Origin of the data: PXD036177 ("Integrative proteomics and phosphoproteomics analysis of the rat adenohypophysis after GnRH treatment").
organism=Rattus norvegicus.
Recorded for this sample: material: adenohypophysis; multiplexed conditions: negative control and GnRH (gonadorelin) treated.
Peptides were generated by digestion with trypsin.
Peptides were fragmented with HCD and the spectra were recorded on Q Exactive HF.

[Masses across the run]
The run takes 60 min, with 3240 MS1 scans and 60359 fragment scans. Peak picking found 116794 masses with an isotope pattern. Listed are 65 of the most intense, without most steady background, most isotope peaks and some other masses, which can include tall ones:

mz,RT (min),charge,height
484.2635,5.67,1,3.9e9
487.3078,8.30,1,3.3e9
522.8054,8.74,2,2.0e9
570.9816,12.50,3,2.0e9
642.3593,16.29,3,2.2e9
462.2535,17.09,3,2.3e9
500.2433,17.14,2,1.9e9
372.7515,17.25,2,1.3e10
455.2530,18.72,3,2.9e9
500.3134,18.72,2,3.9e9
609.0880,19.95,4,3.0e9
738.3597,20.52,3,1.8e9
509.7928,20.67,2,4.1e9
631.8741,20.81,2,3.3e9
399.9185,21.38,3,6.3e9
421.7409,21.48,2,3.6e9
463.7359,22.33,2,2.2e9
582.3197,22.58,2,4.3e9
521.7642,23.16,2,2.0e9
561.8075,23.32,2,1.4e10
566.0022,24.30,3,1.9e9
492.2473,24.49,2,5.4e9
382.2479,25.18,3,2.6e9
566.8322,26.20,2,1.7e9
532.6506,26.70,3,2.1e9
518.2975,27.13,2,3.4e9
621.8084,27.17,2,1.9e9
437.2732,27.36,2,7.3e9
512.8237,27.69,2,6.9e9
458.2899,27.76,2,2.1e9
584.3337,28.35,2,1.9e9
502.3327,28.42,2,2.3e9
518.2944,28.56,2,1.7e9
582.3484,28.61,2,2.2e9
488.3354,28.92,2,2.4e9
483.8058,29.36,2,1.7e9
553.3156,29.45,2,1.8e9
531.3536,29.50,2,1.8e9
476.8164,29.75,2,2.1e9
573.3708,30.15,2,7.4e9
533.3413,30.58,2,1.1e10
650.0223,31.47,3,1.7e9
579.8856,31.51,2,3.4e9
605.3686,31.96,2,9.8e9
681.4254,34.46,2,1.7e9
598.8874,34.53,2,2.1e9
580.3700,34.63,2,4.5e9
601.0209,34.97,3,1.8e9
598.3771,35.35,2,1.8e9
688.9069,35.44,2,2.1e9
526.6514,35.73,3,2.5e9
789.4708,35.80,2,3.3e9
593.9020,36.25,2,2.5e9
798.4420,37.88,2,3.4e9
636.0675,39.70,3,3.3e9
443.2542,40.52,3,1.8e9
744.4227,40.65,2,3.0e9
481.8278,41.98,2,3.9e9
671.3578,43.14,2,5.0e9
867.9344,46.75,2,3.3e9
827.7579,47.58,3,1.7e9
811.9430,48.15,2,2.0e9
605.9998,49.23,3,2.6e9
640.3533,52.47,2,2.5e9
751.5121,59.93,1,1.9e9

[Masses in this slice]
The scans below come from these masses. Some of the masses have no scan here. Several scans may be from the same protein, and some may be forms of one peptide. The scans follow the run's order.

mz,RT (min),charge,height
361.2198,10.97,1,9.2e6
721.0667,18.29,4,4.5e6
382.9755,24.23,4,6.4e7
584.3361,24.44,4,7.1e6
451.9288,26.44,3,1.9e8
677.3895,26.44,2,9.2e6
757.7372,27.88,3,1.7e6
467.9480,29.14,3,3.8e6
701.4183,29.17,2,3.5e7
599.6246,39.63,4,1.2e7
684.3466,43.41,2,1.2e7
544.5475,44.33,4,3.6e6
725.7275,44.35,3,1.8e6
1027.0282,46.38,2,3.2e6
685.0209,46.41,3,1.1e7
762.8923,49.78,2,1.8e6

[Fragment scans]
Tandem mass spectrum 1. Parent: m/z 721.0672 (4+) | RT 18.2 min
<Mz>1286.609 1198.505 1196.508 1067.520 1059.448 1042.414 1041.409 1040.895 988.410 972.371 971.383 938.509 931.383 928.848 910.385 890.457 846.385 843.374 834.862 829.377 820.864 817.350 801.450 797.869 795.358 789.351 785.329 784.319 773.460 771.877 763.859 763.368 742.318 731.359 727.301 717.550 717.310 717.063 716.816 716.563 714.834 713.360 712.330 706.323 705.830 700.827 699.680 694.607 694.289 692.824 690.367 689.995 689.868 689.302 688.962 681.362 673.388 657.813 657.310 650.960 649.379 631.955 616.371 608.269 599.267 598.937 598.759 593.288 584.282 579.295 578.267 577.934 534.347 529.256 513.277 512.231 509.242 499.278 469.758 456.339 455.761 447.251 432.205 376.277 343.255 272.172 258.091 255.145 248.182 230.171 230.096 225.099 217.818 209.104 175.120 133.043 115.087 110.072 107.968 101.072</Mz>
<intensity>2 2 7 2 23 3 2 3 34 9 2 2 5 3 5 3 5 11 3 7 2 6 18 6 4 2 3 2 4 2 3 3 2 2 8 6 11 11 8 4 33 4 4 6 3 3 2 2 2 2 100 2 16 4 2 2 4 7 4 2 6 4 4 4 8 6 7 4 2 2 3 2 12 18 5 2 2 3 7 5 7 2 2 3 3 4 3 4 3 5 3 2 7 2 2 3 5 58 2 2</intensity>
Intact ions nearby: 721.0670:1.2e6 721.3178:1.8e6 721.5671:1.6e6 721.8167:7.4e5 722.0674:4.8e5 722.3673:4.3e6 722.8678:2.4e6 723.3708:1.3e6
Peptide candidates:
- [TMT6plex]-LLC[Carbamidomethyl]GQHSC[Carbamidomethyl]ENPC[Carbamidomethyl]HAGNC[Carbamidomethyl]QPC[Carbamidomethyl]PR [confident]
Protein: Nuclear transcription factor, X-box binding-like 1 (Nfxl1, F1LNF3)
Fragment assignments: 175.120 y1; 272.172 y2; 432.205 y3; 529.256 y4; 657.310 y5; 817.350 y6; 931.383 y7; 988.410 y8; 1059.448 y9; 1196.508 y10; 598.759 y10++; 727.301 y12++; 784.319 y13++; 928.848 y15++; 972.371 y16++; 1040.895 y17++; 343.255 b1; 456.339 b2; 616.371 b3; 673.388 b4; 801.450 b5; 938.509 b6; 469.758 b6++; 513.277 b7++; 593.288 b8++; 657.813 b9++; 714.834 b10++; 763.368 b11++; 843.374 b12++; 608.269 b13+++; 631.955 b14+++; 650.960 b15+++; 688.962 b16+++; 742.318 b17+++; 255.145 y2-NH3; 512.231 y4-NH3; 971.383 y8-NH3; 1042.414 y9-NH3; 584.282 b8-H2O++; 705.830 b10-H2O++; 706.323 b10-NH3++; 834.862 b12-NH3++; 773.460 a5; 716.563 p-H2O++++; 716.816 p-NH3++++; 209.104 int(HA); 225.099 int(HS); 230.096 int(PC[Carbamidomethyl]-CO); 258.091 int(PC[Carbamidomethyl]); 101.072 immonium Q; 110.072 immonium H; 133.043 immonium C(cam); 230.171 whole tag; 689.302 b16+++ iso1; 717.063 p-NH3++++ iso1; 717.310 p-NH3++++ iso2

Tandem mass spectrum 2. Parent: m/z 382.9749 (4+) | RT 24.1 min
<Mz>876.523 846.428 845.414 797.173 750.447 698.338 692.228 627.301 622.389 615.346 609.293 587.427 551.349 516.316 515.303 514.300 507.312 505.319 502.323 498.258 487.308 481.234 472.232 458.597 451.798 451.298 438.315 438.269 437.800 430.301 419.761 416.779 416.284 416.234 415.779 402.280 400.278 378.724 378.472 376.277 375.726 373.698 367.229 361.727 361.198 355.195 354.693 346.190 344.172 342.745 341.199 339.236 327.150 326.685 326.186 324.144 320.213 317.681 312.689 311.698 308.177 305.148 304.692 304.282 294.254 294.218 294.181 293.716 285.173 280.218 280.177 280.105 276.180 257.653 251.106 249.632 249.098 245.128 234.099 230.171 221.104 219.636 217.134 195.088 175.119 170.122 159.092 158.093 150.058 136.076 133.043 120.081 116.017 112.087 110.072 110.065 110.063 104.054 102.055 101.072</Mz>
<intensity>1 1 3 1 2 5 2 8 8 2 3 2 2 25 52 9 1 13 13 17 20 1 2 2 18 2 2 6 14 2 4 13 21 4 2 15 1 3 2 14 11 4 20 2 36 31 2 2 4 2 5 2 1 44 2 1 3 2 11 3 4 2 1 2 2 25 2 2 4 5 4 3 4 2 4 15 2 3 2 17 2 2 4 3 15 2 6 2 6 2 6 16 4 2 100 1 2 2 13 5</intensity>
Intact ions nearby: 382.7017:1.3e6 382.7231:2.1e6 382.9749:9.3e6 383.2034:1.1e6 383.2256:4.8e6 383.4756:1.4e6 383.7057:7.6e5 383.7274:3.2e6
Peptide candidates:
- [TMT6plex]-K[TMT6plex]PFAEHWR [confident]
Protein: Succinate dehydrogenase [ubiquinone] flavoprotein subunit, mitochondrial (Sdha, Q920L2)
Fragment assignments: 175.119 y1; 361.198 y2; 498.258 y3; 249.632 y3++; 627.301 y4; 698.338 y5; 845.414 y6; 587.427 b1; 294.218 b1++; 342.745 b2++; 416.284 b3++; 451.798 b4++; 516.316 b5++; 158.093 y1-NH3; 344.172 y2-NH3; 481.234 y3-NH3; 609.293 y4-H2O; 305.148 y4-H2O++; 507.312 b5-H2O++; 378.472 p-H2O++++; 378.724 p-NH3++++; 217.134 int(PF-CO); 245.128 int(PF); 324.144 int(HW); 102.055 immonium E; 110.072 immonium H; 112.087 immonium R-NH3; 120.081 immonium F; 159.092 immonium W; 230.171 whole tag

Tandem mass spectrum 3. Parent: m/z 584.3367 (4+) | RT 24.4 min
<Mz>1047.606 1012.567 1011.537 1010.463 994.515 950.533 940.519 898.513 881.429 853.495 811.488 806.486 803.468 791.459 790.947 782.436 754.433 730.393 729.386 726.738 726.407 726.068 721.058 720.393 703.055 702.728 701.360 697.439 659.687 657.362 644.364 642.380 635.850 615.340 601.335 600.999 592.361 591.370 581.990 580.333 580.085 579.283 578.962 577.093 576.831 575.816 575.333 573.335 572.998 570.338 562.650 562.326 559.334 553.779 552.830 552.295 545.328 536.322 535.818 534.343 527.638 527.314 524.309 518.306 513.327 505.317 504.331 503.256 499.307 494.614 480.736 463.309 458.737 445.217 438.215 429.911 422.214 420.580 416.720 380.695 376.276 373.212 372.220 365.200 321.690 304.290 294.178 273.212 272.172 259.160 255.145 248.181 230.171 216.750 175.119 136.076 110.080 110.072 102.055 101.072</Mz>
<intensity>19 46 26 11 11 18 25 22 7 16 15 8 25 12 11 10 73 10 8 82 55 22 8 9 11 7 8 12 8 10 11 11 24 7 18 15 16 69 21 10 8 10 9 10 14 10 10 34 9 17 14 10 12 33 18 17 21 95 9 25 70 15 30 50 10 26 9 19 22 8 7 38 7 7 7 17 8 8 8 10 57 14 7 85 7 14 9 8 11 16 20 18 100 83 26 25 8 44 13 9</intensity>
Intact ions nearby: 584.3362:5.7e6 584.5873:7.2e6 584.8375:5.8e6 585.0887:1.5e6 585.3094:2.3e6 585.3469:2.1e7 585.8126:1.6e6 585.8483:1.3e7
Peptide candidates:
- [TMT6plex]-MRPDNSK[TMT6plex]PPVYGASK[TMT6plex] [confident]
Protein: Fumarylacetoacetase (Fah, P25093)
Fragment assignments: 376.276 y1; 463.309 y2; 534.343 y3; 591.370 y4; 754.433 y5; 853.495 y6; 950.533 y7; 1047.606 y8; 524.309 y8++; 803.468 y11++; 259.160 b2++; 729.386 b4; 365.200 b4++; 422.214 b5++; 644.364 b7++; 429.911 b7+++; 494.614 b9+++; 790.947 b10++; 527.638 b10+++; 581.990 b11+++; 600.999 b12+++; 499.307 b2-H2O; 635.850 b7-NH3++; 782.436 b10-NH3++; 580.085 p-NH3++++; 136.076 immonium Y; 230.171 whole tag; 580.333 p-NH3++++ iso1; 601.335 b12+++ iso1

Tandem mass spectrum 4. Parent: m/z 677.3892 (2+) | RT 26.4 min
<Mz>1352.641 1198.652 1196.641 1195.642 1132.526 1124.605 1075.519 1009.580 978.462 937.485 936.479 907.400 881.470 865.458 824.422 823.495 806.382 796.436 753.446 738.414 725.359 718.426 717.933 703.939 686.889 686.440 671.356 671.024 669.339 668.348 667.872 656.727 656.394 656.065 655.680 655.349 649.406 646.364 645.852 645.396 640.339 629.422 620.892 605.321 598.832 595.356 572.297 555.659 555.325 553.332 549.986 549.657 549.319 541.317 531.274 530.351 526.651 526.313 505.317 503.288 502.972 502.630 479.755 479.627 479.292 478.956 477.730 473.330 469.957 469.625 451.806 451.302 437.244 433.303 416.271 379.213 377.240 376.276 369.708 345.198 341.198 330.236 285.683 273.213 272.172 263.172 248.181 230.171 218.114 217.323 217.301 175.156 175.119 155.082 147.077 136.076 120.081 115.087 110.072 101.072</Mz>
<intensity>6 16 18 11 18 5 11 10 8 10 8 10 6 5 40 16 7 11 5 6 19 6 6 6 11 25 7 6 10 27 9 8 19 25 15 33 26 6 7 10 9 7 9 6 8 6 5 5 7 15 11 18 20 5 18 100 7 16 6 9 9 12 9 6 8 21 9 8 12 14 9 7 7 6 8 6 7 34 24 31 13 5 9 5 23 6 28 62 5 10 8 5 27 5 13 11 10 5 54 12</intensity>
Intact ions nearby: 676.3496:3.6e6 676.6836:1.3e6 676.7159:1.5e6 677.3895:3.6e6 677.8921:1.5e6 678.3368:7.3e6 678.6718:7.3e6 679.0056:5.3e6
Peptide candidates:
- [TMT6plex]-DWHGVPGK[TMT6plex] [confident]
Protein: Aa1018 (Vtn, Q7TQ11)
Fragment assignments: 376.276 y1; 433.303 y2; 530.351 y3; 629.422 y4; 686.440 y5; 823.495 y6; 1009.580 y7; 345.198 b1; 531.274 b2; 668.348 b3; 725.359 b4; 824.422 b5; 416.271 y2-NH3; 503.288 a2; 640.339 a3; 796.436 a5; 110.072 immonium H; 230.171 whole tag

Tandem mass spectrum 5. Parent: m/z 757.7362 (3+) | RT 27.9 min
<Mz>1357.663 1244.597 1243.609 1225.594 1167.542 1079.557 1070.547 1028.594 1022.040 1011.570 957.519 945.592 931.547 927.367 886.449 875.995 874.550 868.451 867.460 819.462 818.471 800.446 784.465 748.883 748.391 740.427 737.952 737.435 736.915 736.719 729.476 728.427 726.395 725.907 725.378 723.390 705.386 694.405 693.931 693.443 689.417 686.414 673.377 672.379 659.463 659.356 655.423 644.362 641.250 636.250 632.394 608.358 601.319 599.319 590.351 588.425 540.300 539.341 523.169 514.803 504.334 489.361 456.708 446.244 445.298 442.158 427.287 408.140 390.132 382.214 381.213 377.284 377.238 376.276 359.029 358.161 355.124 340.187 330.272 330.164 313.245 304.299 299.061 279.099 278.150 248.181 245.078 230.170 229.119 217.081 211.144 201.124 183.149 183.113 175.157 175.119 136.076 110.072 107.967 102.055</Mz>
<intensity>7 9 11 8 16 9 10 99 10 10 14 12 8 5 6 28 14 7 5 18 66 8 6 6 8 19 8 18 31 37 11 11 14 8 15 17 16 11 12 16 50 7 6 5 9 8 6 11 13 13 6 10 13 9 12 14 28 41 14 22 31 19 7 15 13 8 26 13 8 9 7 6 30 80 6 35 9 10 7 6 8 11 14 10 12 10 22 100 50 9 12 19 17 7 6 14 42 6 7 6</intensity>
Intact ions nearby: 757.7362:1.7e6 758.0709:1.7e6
Peptide candidates:
- IDEYDYSK[TMT6plex]PIEGQQK[TMT6plex] [confident]
Protein: Succinate dehydrogenase [ubiquinone] flavoprotein subunit, mitochondrial (Sdha, Q920L2)
Fragment assignments: 376.276 y1; 504.334 y2; 632.394 y3; 689.417 y4; 818.471 y5; 931.547 y6; 1028.594 y7; 514.803 y7++; 875.995 y11++; 957.519 y12++; 1022.040 y13++; 1079.557 y14++; 229.119 b2; 358.161 b3; 636.250 b5; 1243.609 b8; 672.379 y4-NH3; 800.446 y5-H2O; 1011.570 y7-NH3; 728.427 y9-NH3++; 1070.547 y14-H2O++; 1225.594 b8-H2O; 201.124 a2; 330.164 a3; 183.149 int(PI-CO); 211.144 int(PI); 217.081 int(DE-CO); 245.078 int(DE); 279.099 int(YD); 340.187 int(PIE); 390.132 int(DEY-H2O); 408.140 int(DEY); 427.287 int(SK[TMT6plex]-H2O); 445.298 int(SK[TMT6plex]); 523.169 int(DEYD); 590.351 int(YSK[TMT6plex]-H2O); 608.358 int(YSK[TMT6plex]); 723.390 int(DYSK[TMT6plex]); 102.055 immonium E; 136.076 immonium Y; 230.170 whole tag

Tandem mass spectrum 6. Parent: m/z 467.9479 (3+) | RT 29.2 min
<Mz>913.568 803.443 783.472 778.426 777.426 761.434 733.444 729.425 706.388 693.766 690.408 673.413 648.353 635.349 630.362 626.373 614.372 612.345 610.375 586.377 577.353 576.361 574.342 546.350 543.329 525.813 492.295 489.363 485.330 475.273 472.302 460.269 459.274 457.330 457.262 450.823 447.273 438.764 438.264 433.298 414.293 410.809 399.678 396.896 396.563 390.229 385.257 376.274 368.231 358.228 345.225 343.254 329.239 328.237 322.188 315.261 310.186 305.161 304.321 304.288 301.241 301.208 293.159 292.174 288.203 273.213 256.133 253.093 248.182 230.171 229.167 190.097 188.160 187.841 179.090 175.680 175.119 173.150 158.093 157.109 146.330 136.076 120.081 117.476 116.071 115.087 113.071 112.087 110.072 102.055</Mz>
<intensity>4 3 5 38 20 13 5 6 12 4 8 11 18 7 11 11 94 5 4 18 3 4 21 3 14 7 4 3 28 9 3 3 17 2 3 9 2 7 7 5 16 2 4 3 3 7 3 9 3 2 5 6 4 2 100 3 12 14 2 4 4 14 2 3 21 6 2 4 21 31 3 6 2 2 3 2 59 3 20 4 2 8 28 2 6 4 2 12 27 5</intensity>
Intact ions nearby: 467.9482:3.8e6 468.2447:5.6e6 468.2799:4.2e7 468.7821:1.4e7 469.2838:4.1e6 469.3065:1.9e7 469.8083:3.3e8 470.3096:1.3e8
Peptide candidates:
- [TMT6plex]-ASSVVVSGTPIR [confident]
Protein: Fumarylacetoacetase (Fah, P25093)
Fragment assignments: 175.119 y1; 288.203 y2; 385.257 y3; 543.329 y5; 630.362 y6; 729.425 y7; 301.208 b1; 475.273 b3; 574.342 b4; 673.413 b5; 157.109 y1-H2O; 158.093 y1-NH3; 368.231 y3-NH3; 612.345 y6-H2O; 457.262 b3-H2O; 273.213 a1; 447.273 a3; 546.350 a4; 112.087 immonium R-NH3; 230.171 whole tag

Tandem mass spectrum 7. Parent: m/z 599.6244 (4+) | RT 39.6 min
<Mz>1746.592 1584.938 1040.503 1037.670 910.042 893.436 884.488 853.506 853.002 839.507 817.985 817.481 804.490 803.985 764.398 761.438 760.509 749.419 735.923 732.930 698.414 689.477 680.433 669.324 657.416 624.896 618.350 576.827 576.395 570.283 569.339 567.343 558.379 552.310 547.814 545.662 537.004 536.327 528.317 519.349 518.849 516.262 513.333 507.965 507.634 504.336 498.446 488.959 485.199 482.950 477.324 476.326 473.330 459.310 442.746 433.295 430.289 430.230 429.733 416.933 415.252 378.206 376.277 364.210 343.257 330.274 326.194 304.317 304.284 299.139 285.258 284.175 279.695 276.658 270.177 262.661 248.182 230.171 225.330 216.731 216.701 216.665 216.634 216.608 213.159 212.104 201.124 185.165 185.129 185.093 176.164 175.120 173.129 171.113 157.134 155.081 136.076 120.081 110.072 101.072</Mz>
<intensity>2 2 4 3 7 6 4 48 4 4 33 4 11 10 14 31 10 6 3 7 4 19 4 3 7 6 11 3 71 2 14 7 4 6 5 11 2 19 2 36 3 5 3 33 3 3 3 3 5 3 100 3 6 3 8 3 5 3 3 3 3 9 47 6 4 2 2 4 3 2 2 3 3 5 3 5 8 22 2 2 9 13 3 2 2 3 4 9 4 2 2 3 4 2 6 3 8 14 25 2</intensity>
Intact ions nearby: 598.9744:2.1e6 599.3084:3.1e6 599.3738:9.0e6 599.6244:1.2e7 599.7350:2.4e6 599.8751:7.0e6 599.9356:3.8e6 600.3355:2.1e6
Peptide candidates:
- [TMT6plex]-LSHLK[TMT6plex]PNSEGLAIVTK[TMT6plex] selected as M+1 [confident]
Protein: Ro60, Y RNA binding protein (Ro60, A0ABK0LK12)
Fragment assignments: 376.277 y1; 477.324 y2; 576.395 y3; 689.477 y4; 760.509 y5; 343.257 b1; 430.289 b2; 567.343 b3; 284.175 b3++; 680.433 b4; 1037.670 b5; 519.349 b5++; 624.896 b7++; 416.933 b7+++; 732.930 b9++; 488.959 b9+++; 761.438 b10++; 507.965 b10+++; 817.985 b11++; 545.662 b11+++; 853.506 b12++; 569.339 b12+++; 910.042 b13++; 459.310 y2-H2O; 558.379 y3-H2O; 279.695 y3-H2O++; 157.134 int(LA-CO); 171.113 int(GL); 173.129 int(VT-CO); 185.129 int(LA); 185.165 int(IV-CO); 201.124 int(VT); 212.104 int(PN); 213.159 int(IV); 485.199 int(PNSEG); 110.072 immonium H; 230.171 whole tag

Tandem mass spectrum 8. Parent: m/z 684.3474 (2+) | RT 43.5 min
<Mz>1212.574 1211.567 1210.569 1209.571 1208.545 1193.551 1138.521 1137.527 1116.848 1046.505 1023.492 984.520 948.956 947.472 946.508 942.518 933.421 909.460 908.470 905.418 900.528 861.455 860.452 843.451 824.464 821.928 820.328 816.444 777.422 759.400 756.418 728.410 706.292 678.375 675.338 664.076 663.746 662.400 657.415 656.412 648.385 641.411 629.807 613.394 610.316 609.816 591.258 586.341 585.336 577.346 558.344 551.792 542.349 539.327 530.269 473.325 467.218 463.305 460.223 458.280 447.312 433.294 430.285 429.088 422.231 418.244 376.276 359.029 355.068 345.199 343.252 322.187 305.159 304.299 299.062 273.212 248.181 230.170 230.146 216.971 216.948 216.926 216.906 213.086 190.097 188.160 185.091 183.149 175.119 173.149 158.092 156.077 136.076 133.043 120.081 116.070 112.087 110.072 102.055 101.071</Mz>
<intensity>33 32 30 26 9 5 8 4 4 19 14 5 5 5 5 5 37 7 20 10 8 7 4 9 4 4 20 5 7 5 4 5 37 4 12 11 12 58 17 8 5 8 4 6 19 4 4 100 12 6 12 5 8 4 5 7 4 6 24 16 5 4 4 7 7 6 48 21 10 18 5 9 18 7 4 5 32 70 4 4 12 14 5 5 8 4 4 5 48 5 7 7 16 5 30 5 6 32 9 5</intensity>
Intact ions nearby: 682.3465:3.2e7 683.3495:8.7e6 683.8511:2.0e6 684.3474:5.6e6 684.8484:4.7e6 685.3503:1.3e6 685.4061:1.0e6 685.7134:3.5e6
Peptide candidates:
- [TMT6plex]-DDMDGGLIFR [confident]
Protein: Melanotransferrin (Meltf, A6IRV3)
Fragment assignments: 175.119 y1; 322.187 y2; 662.400 y6; 777.422 y7; 908.470 y8; 1023.492 y9; 345.199 b1; 460.223 b2; 591.258 b3; 706.292 b4; 820.328 b6; 933.421 b7; 1046.505 b8; 1193.551 b9; 158.092 y1-NH3; 305.159 y2-NH3; 418.244 y3-NH3; 759.400 y7-H2O; 905.418 a7; 675.338 p-H2O++; 112.087 immonium R-NH3; 120.081 immonium F; 230.170 whole tag

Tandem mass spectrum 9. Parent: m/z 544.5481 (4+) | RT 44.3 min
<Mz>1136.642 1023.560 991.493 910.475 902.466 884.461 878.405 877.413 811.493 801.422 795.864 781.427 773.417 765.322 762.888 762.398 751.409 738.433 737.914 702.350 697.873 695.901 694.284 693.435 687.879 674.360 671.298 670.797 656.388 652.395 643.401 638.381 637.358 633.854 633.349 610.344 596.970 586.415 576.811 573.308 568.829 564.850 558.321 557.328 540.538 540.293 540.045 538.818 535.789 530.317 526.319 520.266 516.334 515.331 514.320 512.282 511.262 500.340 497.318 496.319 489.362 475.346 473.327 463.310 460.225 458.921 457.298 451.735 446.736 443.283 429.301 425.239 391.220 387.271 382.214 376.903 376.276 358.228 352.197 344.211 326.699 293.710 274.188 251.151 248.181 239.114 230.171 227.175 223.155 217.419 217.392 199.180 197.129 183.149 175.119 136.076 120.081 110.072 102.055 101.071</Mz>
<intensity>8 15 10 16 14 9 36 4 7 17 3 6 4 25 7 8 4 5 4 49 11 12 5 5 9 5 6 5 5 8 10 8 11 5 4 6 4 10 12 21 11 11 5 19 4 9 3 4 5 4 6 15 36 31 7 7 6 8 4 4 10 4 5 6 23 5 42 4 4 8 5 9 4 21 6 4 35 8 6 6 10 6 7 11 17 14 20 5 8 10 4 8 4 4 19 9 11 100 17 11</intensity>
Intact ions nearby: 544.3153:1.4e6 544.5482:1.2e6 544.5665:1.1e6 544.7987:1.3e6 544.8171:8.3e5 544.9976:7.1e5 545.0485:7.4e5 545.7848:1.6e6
Peptide candidates:
- [TMT6plex]-DDLEVTHLIEEHQLVR [confident]
Protein: Ro60, Y RNA binding protein (Ro60, A0ABK0LK12)
Fragment assignments: 175.119 y1; 274.188 y2; 387.271 y3; 515.331 y4; 652.395 y5; 326.699 y5++; 781.427 y6; 391.220 y6++; 910.475 y7; 1023.560 y8; 512.282 y8++; 1136.642 y9; 568.829 y9++; 637.358 y10++; 425.239 y10+++; 687.879 y11++; 458.921 y11+++; 460.225 b2; 573.308 b3; 702.350 b4; 801.422 b5; 902.466 b6; 520.266 b7++; 576.811 b8++; 633.349 b9++; 697.873 b10++; 762.398 b11++; 596.970 b13+++; 497.318 y4-H2O; 382.214 y6-H2O++; 446.736 y7-H2O++; 884.461 b6-H2O; 511.262 b7-H2O++; 674.360 a4; 540.045 p-H2O++++; 540.293 p-NH3++++; 199.180 int(LI-CO); 223.155 int(HL-CO); 227.175 int(LI); 239.114 int(TH); 251.151 int(HL); 352.197 int(THL); 101.071 immonium Q; 102.055 immonium E; 110.072 immonium H; 230.171 whole tag; 633.854 b9++ iso1

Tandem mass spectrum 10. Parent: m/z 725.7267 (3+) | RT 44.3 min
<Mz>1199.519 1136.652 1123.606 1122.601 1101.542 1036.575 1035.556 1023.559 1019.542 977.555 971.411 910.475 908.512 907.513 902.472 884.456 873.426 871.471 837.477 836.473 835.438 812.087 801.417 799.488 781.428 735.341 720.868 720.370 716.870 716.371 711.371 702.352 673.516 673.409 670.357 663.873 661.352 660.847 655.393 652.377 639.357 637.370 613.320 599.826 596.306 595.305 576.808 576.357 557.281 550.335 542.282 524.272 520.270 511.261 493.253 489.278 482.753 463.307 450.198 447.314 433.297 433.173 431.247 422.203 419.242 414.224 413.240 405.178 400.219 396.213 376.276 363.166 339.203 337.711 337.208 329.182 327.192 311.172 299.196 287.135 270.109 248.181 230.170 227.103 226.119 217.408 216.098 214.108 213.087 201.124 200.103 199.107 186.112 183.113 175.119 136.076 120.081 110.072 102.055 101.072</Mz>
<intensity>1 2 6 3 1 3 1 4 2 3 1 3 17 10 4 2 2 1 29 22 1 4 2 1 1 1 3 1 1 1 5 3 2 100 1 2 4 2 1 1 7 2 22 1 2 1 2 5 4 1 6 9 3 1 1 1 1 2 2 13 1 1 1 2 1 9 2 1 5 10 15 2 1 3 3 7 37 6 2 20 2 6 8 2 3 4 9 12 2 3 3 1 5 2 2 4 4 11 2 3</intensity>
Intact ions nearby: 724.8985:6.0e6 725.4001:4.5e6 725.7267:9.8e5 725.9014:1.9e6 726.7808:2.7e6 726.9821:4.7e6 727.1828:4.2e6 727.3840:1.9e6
The same neutral mass as scan 9, at another charge and at about the same time. Recurring here: scan 9's b6, b7++, b8++, y1, y6, y7, y8 and y9.
Peptide candidates:
- [TMT6plex]-DDLEVTHLIEEHQLVR [fairly confident]
Protein: Ro60, Y RNA binding protein (Ro60, A0ABK0LK12)
Fragment assignments: 175.119 y1; 781.428 y6; 910.475 y7; 1023.559 y8; 1136.652 y9; 702.352 b4; 801.417 b5; 902.472 b6; 520.270 b7++; 576.808 b8++; 884.456 b6-H2O; 511.261 b7-H2O++; 101.072 immonium Q; 102.055 immonium E; 110.072 immonium H; 230.170 whole tag

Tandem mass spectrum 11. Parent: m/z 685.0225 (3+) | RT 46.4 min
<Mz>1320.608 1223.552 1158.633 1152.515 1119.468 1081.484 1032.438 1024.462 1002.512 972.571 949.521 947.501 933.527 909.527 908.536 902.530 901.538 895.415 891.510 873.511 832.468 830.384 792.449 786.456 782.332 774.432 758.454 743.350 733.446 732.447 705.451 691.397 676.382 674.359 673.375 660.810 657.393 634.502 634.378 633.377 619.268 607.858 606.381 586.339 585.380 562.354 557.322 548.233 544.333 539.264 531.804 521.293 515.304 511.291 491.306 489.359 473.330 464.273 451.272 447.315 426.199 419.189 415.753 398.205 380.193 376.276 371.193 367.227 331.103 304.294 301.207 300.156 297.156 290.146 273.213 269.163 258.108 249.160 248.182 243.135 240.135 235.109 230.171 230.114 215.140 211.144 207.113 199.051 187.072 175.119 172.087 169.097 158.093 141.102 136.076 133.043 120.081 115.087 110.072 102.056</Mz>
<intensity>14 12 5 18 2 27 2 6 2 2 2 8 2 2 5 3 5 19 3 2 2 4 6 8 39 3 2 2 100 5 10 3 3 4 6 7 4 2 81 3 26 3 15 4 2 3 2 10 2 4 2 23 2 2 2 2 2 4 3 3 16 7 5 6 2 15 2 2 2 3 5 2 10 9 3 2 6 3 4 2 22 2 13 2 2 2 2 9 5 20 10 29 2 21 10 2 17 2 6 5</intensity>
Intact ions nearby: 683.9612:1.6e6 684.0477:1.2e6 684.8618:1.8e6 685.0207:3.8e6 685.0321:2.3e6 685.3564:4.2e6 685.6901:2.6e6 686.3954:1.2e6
Peptide candidates:
- [TMT6plex]-AYGLVPAAGELYAEEDR [confident]
Protein: Melanotransferrin (Meltf, A6IRV3)
Fragment assignments: 175.119 y1; 290.146 y2; 419.189 y3; 548.233 y4; 619.268 y5; 782.332 y6; 895.415 y7; 1024.462 y8; 1081.484 y9; 1152.515 y10; 1223.552 y11; 1320.608 y12; 660.810 y12++; 301.207 b1; 464.273 b2; 521.293 b3; 634.378 b4; 733.446 b5; 901.538 b7; 972.571 b8; 1158.633 b10; 158.093 y1-NH3; 273.213 a1; 606.381 a4; 705.451 a5; 141.102 int(PA-CO); 169.097 int(PA); 187.072 int(GE); 207.113 int(YA-CO); 215.140 int(EL-CO); 235.109 int(YA); 240.135 int(PAA); 243.135 int(EL); 258.108 int(AGE); 297.156 int(PAAG); 300.156 int(GEL); 371.193 int(AGEL); 426.199 int(PAAGE); 102.056 immonium E; 136.076 immonium Y; 230.171 whole tag

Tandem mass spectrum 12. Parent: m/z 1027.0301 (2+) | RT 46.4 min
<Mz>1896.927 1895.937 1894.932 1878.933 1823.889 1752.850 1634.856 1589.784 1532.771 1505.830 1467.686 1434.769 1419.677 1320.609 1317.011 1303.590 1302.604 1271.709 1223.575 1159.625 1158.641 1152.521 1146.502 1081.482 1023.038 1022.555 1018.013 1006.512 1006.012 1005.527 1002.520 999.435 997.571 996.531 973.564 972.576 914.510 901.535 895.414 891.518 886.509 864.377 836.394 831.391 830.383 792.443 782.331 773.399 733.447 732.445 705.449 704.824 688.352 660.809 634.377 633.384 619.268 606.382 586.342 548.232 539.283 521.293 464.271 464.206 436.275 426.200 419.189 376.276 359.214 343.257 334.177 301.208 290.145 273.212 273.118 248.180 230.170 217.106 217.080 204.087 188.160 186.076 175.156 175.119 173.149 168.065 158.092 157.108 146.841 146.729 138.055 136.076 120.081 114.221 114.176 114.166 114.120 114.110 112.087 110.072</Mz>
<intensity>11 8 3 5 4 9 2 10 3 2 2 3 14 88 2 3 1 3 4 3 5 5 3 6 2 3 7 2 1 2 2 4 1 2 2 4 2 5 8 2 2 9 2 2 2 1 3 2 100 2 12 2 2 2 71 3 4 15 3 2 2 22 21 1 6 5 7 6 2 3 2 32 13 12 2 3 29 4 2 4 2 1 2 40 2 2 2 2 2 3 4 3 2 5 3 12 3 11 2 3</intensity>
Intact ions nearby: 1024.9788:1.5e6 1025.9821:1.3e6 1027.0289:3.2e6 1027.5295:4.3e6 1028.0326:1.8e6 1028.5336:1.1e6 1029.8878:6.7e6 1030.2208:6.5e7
The same neutral mass as scan 11, in a different charge state and at about the same time. Shared peaks include that scan's y4, y5, y6, y7, y9, y10, y12 and y12++.
Peptide candidates:
- [TMT6plex]-AYGLVPAAGELYAEEDR [confident]
Protein: Melanotransferrin (Meltf, A6IRV3)
Fragment assignments: 175.119 y1; 290.145 y2; 419.189 y3; 548.232 y4; 619.268 y5; 782.331 y6; 895.414 y7; 1081.482 y9; 1152.521 y10; 1320.609 y12; 660.809 y12++; 1419.677 y13; 1532.771 y14; 1589.784 y15; 1752.850 y16; 301.208 b1; 464.271 b2; 521.293 b3; 634.377 b4; 733.447 b5; 901.535 b7; 972.576 b8; 1158.641 b10; 1271.709 b11; 1505.830 b13; 1634.856 b14; 1878.933 b16; 157.108 y1-H2O; 158.092 y1-NH3; 273.118 y2-NH3; 1302.604 y12-H2O; 1303.590 y12-NH3; 273.212 a1; 436.275 a2; 606.382 a4; 705.449 a5; 1018.013 p-H2O++; 334.177 int(YGL); 426.200 int(PAAGE); 539.283 int(PAAGEL); 112.087 immonium R-NH3; 136.076 immonium Y; 230.170 whole tag

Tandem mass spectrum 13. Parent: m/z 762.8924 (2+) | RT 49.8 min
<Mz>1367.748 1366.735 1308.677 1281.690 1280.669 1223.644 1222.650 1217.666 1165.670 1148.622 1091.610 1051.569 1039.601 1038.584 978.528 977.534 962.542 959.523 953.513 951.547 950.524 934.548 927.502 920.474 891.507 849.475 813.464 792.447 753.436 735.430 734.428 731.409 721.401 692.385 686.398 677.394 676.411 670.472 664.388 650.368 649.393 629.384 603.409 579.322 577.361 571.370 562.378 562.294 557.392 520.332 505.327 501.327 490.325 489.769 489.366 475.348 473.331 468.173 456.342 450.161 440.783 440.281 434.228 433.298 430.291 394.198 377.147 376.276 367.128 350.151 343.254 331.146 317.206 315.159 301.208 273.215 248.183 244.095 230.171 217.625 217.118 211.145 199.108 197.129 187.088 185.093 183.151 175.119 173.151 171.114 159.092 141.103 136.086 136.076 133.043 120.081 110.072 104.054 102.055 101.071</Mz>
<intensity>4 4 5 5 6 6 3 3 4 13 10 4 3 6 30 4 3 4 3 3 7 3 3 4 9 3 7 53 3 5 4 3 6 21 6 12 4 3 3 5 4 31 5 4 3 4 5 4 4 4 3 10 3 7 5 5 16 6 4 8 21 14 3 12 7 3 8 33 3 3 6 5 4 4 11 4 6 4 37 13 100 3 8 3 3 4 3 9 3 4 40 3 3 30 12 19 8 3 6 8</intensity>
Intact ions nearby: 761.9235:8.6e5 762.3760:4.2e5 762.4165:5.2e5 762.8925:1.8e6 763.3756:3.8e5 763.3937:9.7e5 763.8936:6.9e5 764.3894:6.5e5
Peptide candidates:
- [TMT6plex]-SIAQYWLGC[Carbamidomethyl]PT [confident]
Protein: Aa1018 (Vtn, Q7TQ11)
Fragment assignments: 217.118 y2; 377.147 y3; 317.206 b1; 430.291 b2; 501.327 b3; 629.384 b4; 792.447 b5; 978.528 b6; 1091.610 b7; 1148.622 b8; 1308.677 b9; 102.055 y1-H2O; 199.108 y2-H2O; 473.331 a3; 1280.669 a9; 171.114 int(LG); 331.146 int(LGC[Carbamidomethyl]); 350.151 int(YW); 101.071 immonium Q; 133.043 immonium C(cam); 136.076 immonium Y; 159.092 immonium W; 230.171 whole tag

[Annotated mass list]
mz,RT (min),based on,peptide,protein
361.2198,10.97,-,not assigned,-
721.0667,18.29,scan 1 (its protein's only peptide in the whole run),[TMT6plex]-LLC[Carbamidomethyl]GQHSC[Carbamidomethyl]ENPC[Carbamidomethyl]HAGNC[Carbamidomethyl]QPC[Carbamidomethyl]PR,Nfxl1 (rests on one peptide)
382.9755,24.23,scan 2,[TMT6plex]-K[TMT6plex]PFAEHWR,Sdha
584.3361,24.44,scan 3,[TMT6plex]-MRPDNSK[TMT6plex]PPVYGASK[TMT6plex],Fah
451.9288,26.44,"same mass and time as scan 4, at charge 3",[TMT6plex]-DWHGVPGK[TMT6plex],Vtn
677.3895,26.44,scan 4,[TMT6plex]-DWHGVPGK[TMT6plex],Vtn
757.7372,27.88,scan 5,IDEYDYSK[TMT6plex]PIEGQQK[TMT6plex],Sdha
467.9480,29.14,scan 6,[TMT6plex]-ASSVVVSGTPIR,Fah
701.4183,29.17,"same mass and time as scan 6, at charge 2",[TMT6plex]-ASSVVVSGTPIR,Fah
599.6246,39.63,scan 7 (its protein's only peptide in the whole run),[TMT6plex]-LSHLK[TMT6plex]PNSEGLAIVTK[TMT6plex] selected as M+1,Ro60 (rests on one peptide)
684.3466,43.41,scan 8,[TMT6plex]-DDMDGGLIFR,Meltf
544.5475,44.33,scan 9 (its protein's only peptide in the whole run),[TMT6plex]-DDLEVTHLIEEHQLVR,Ro60 (rests on one peptide)
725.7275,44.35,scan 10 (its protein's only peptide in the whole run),[TMT6plex]-DDLEVTHLIEEHQLVR,Ro60 (rests on one peptide)
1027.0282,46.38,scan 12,[TMT6plex]-AYGLVPAAGELYAEEDR,Meltf
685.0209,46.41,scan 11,[TMT6plex]-AYGLVPAAGELYAEEDR,Meltf
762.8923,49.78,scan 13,[TMT6plex]-SIAQYWLGC[Carbamidomethyl]PT,Vtn

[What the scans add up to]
- Scans 2 and 5: 2 peptides of Succinate dehydrogenase [ubiquinone] flavoprotein subunit, mitochondrial (Sdha, Q920L2). These scans cover residues 593-615 of its 656 residues.
- Scans 3 and 6: 2 peptides of Fumarylacetoacetase (Fah, P25093). These scans cover residues 163-174 and 180-194 of its 419 residues.
- Scans 4 and 13: 2 peptides of Aa1018 (Vtn, Q7TQ11). These scans cover residues 348-355 and 477-487 of its 490 residues.
- Scans 7, 9 and 10: 2 peptides of Ro60, Y RNA binding protein (Ro60, A0ABK0LK12). These scans cover residues 206-221 and 261-276 of its 559 residues.
- Scans 8, 11 and 12: 2 peptides of Melanotransferrin (Meltf, A6IRV3). These scans cover residues 285-294 and 431-447 of its 738 residues.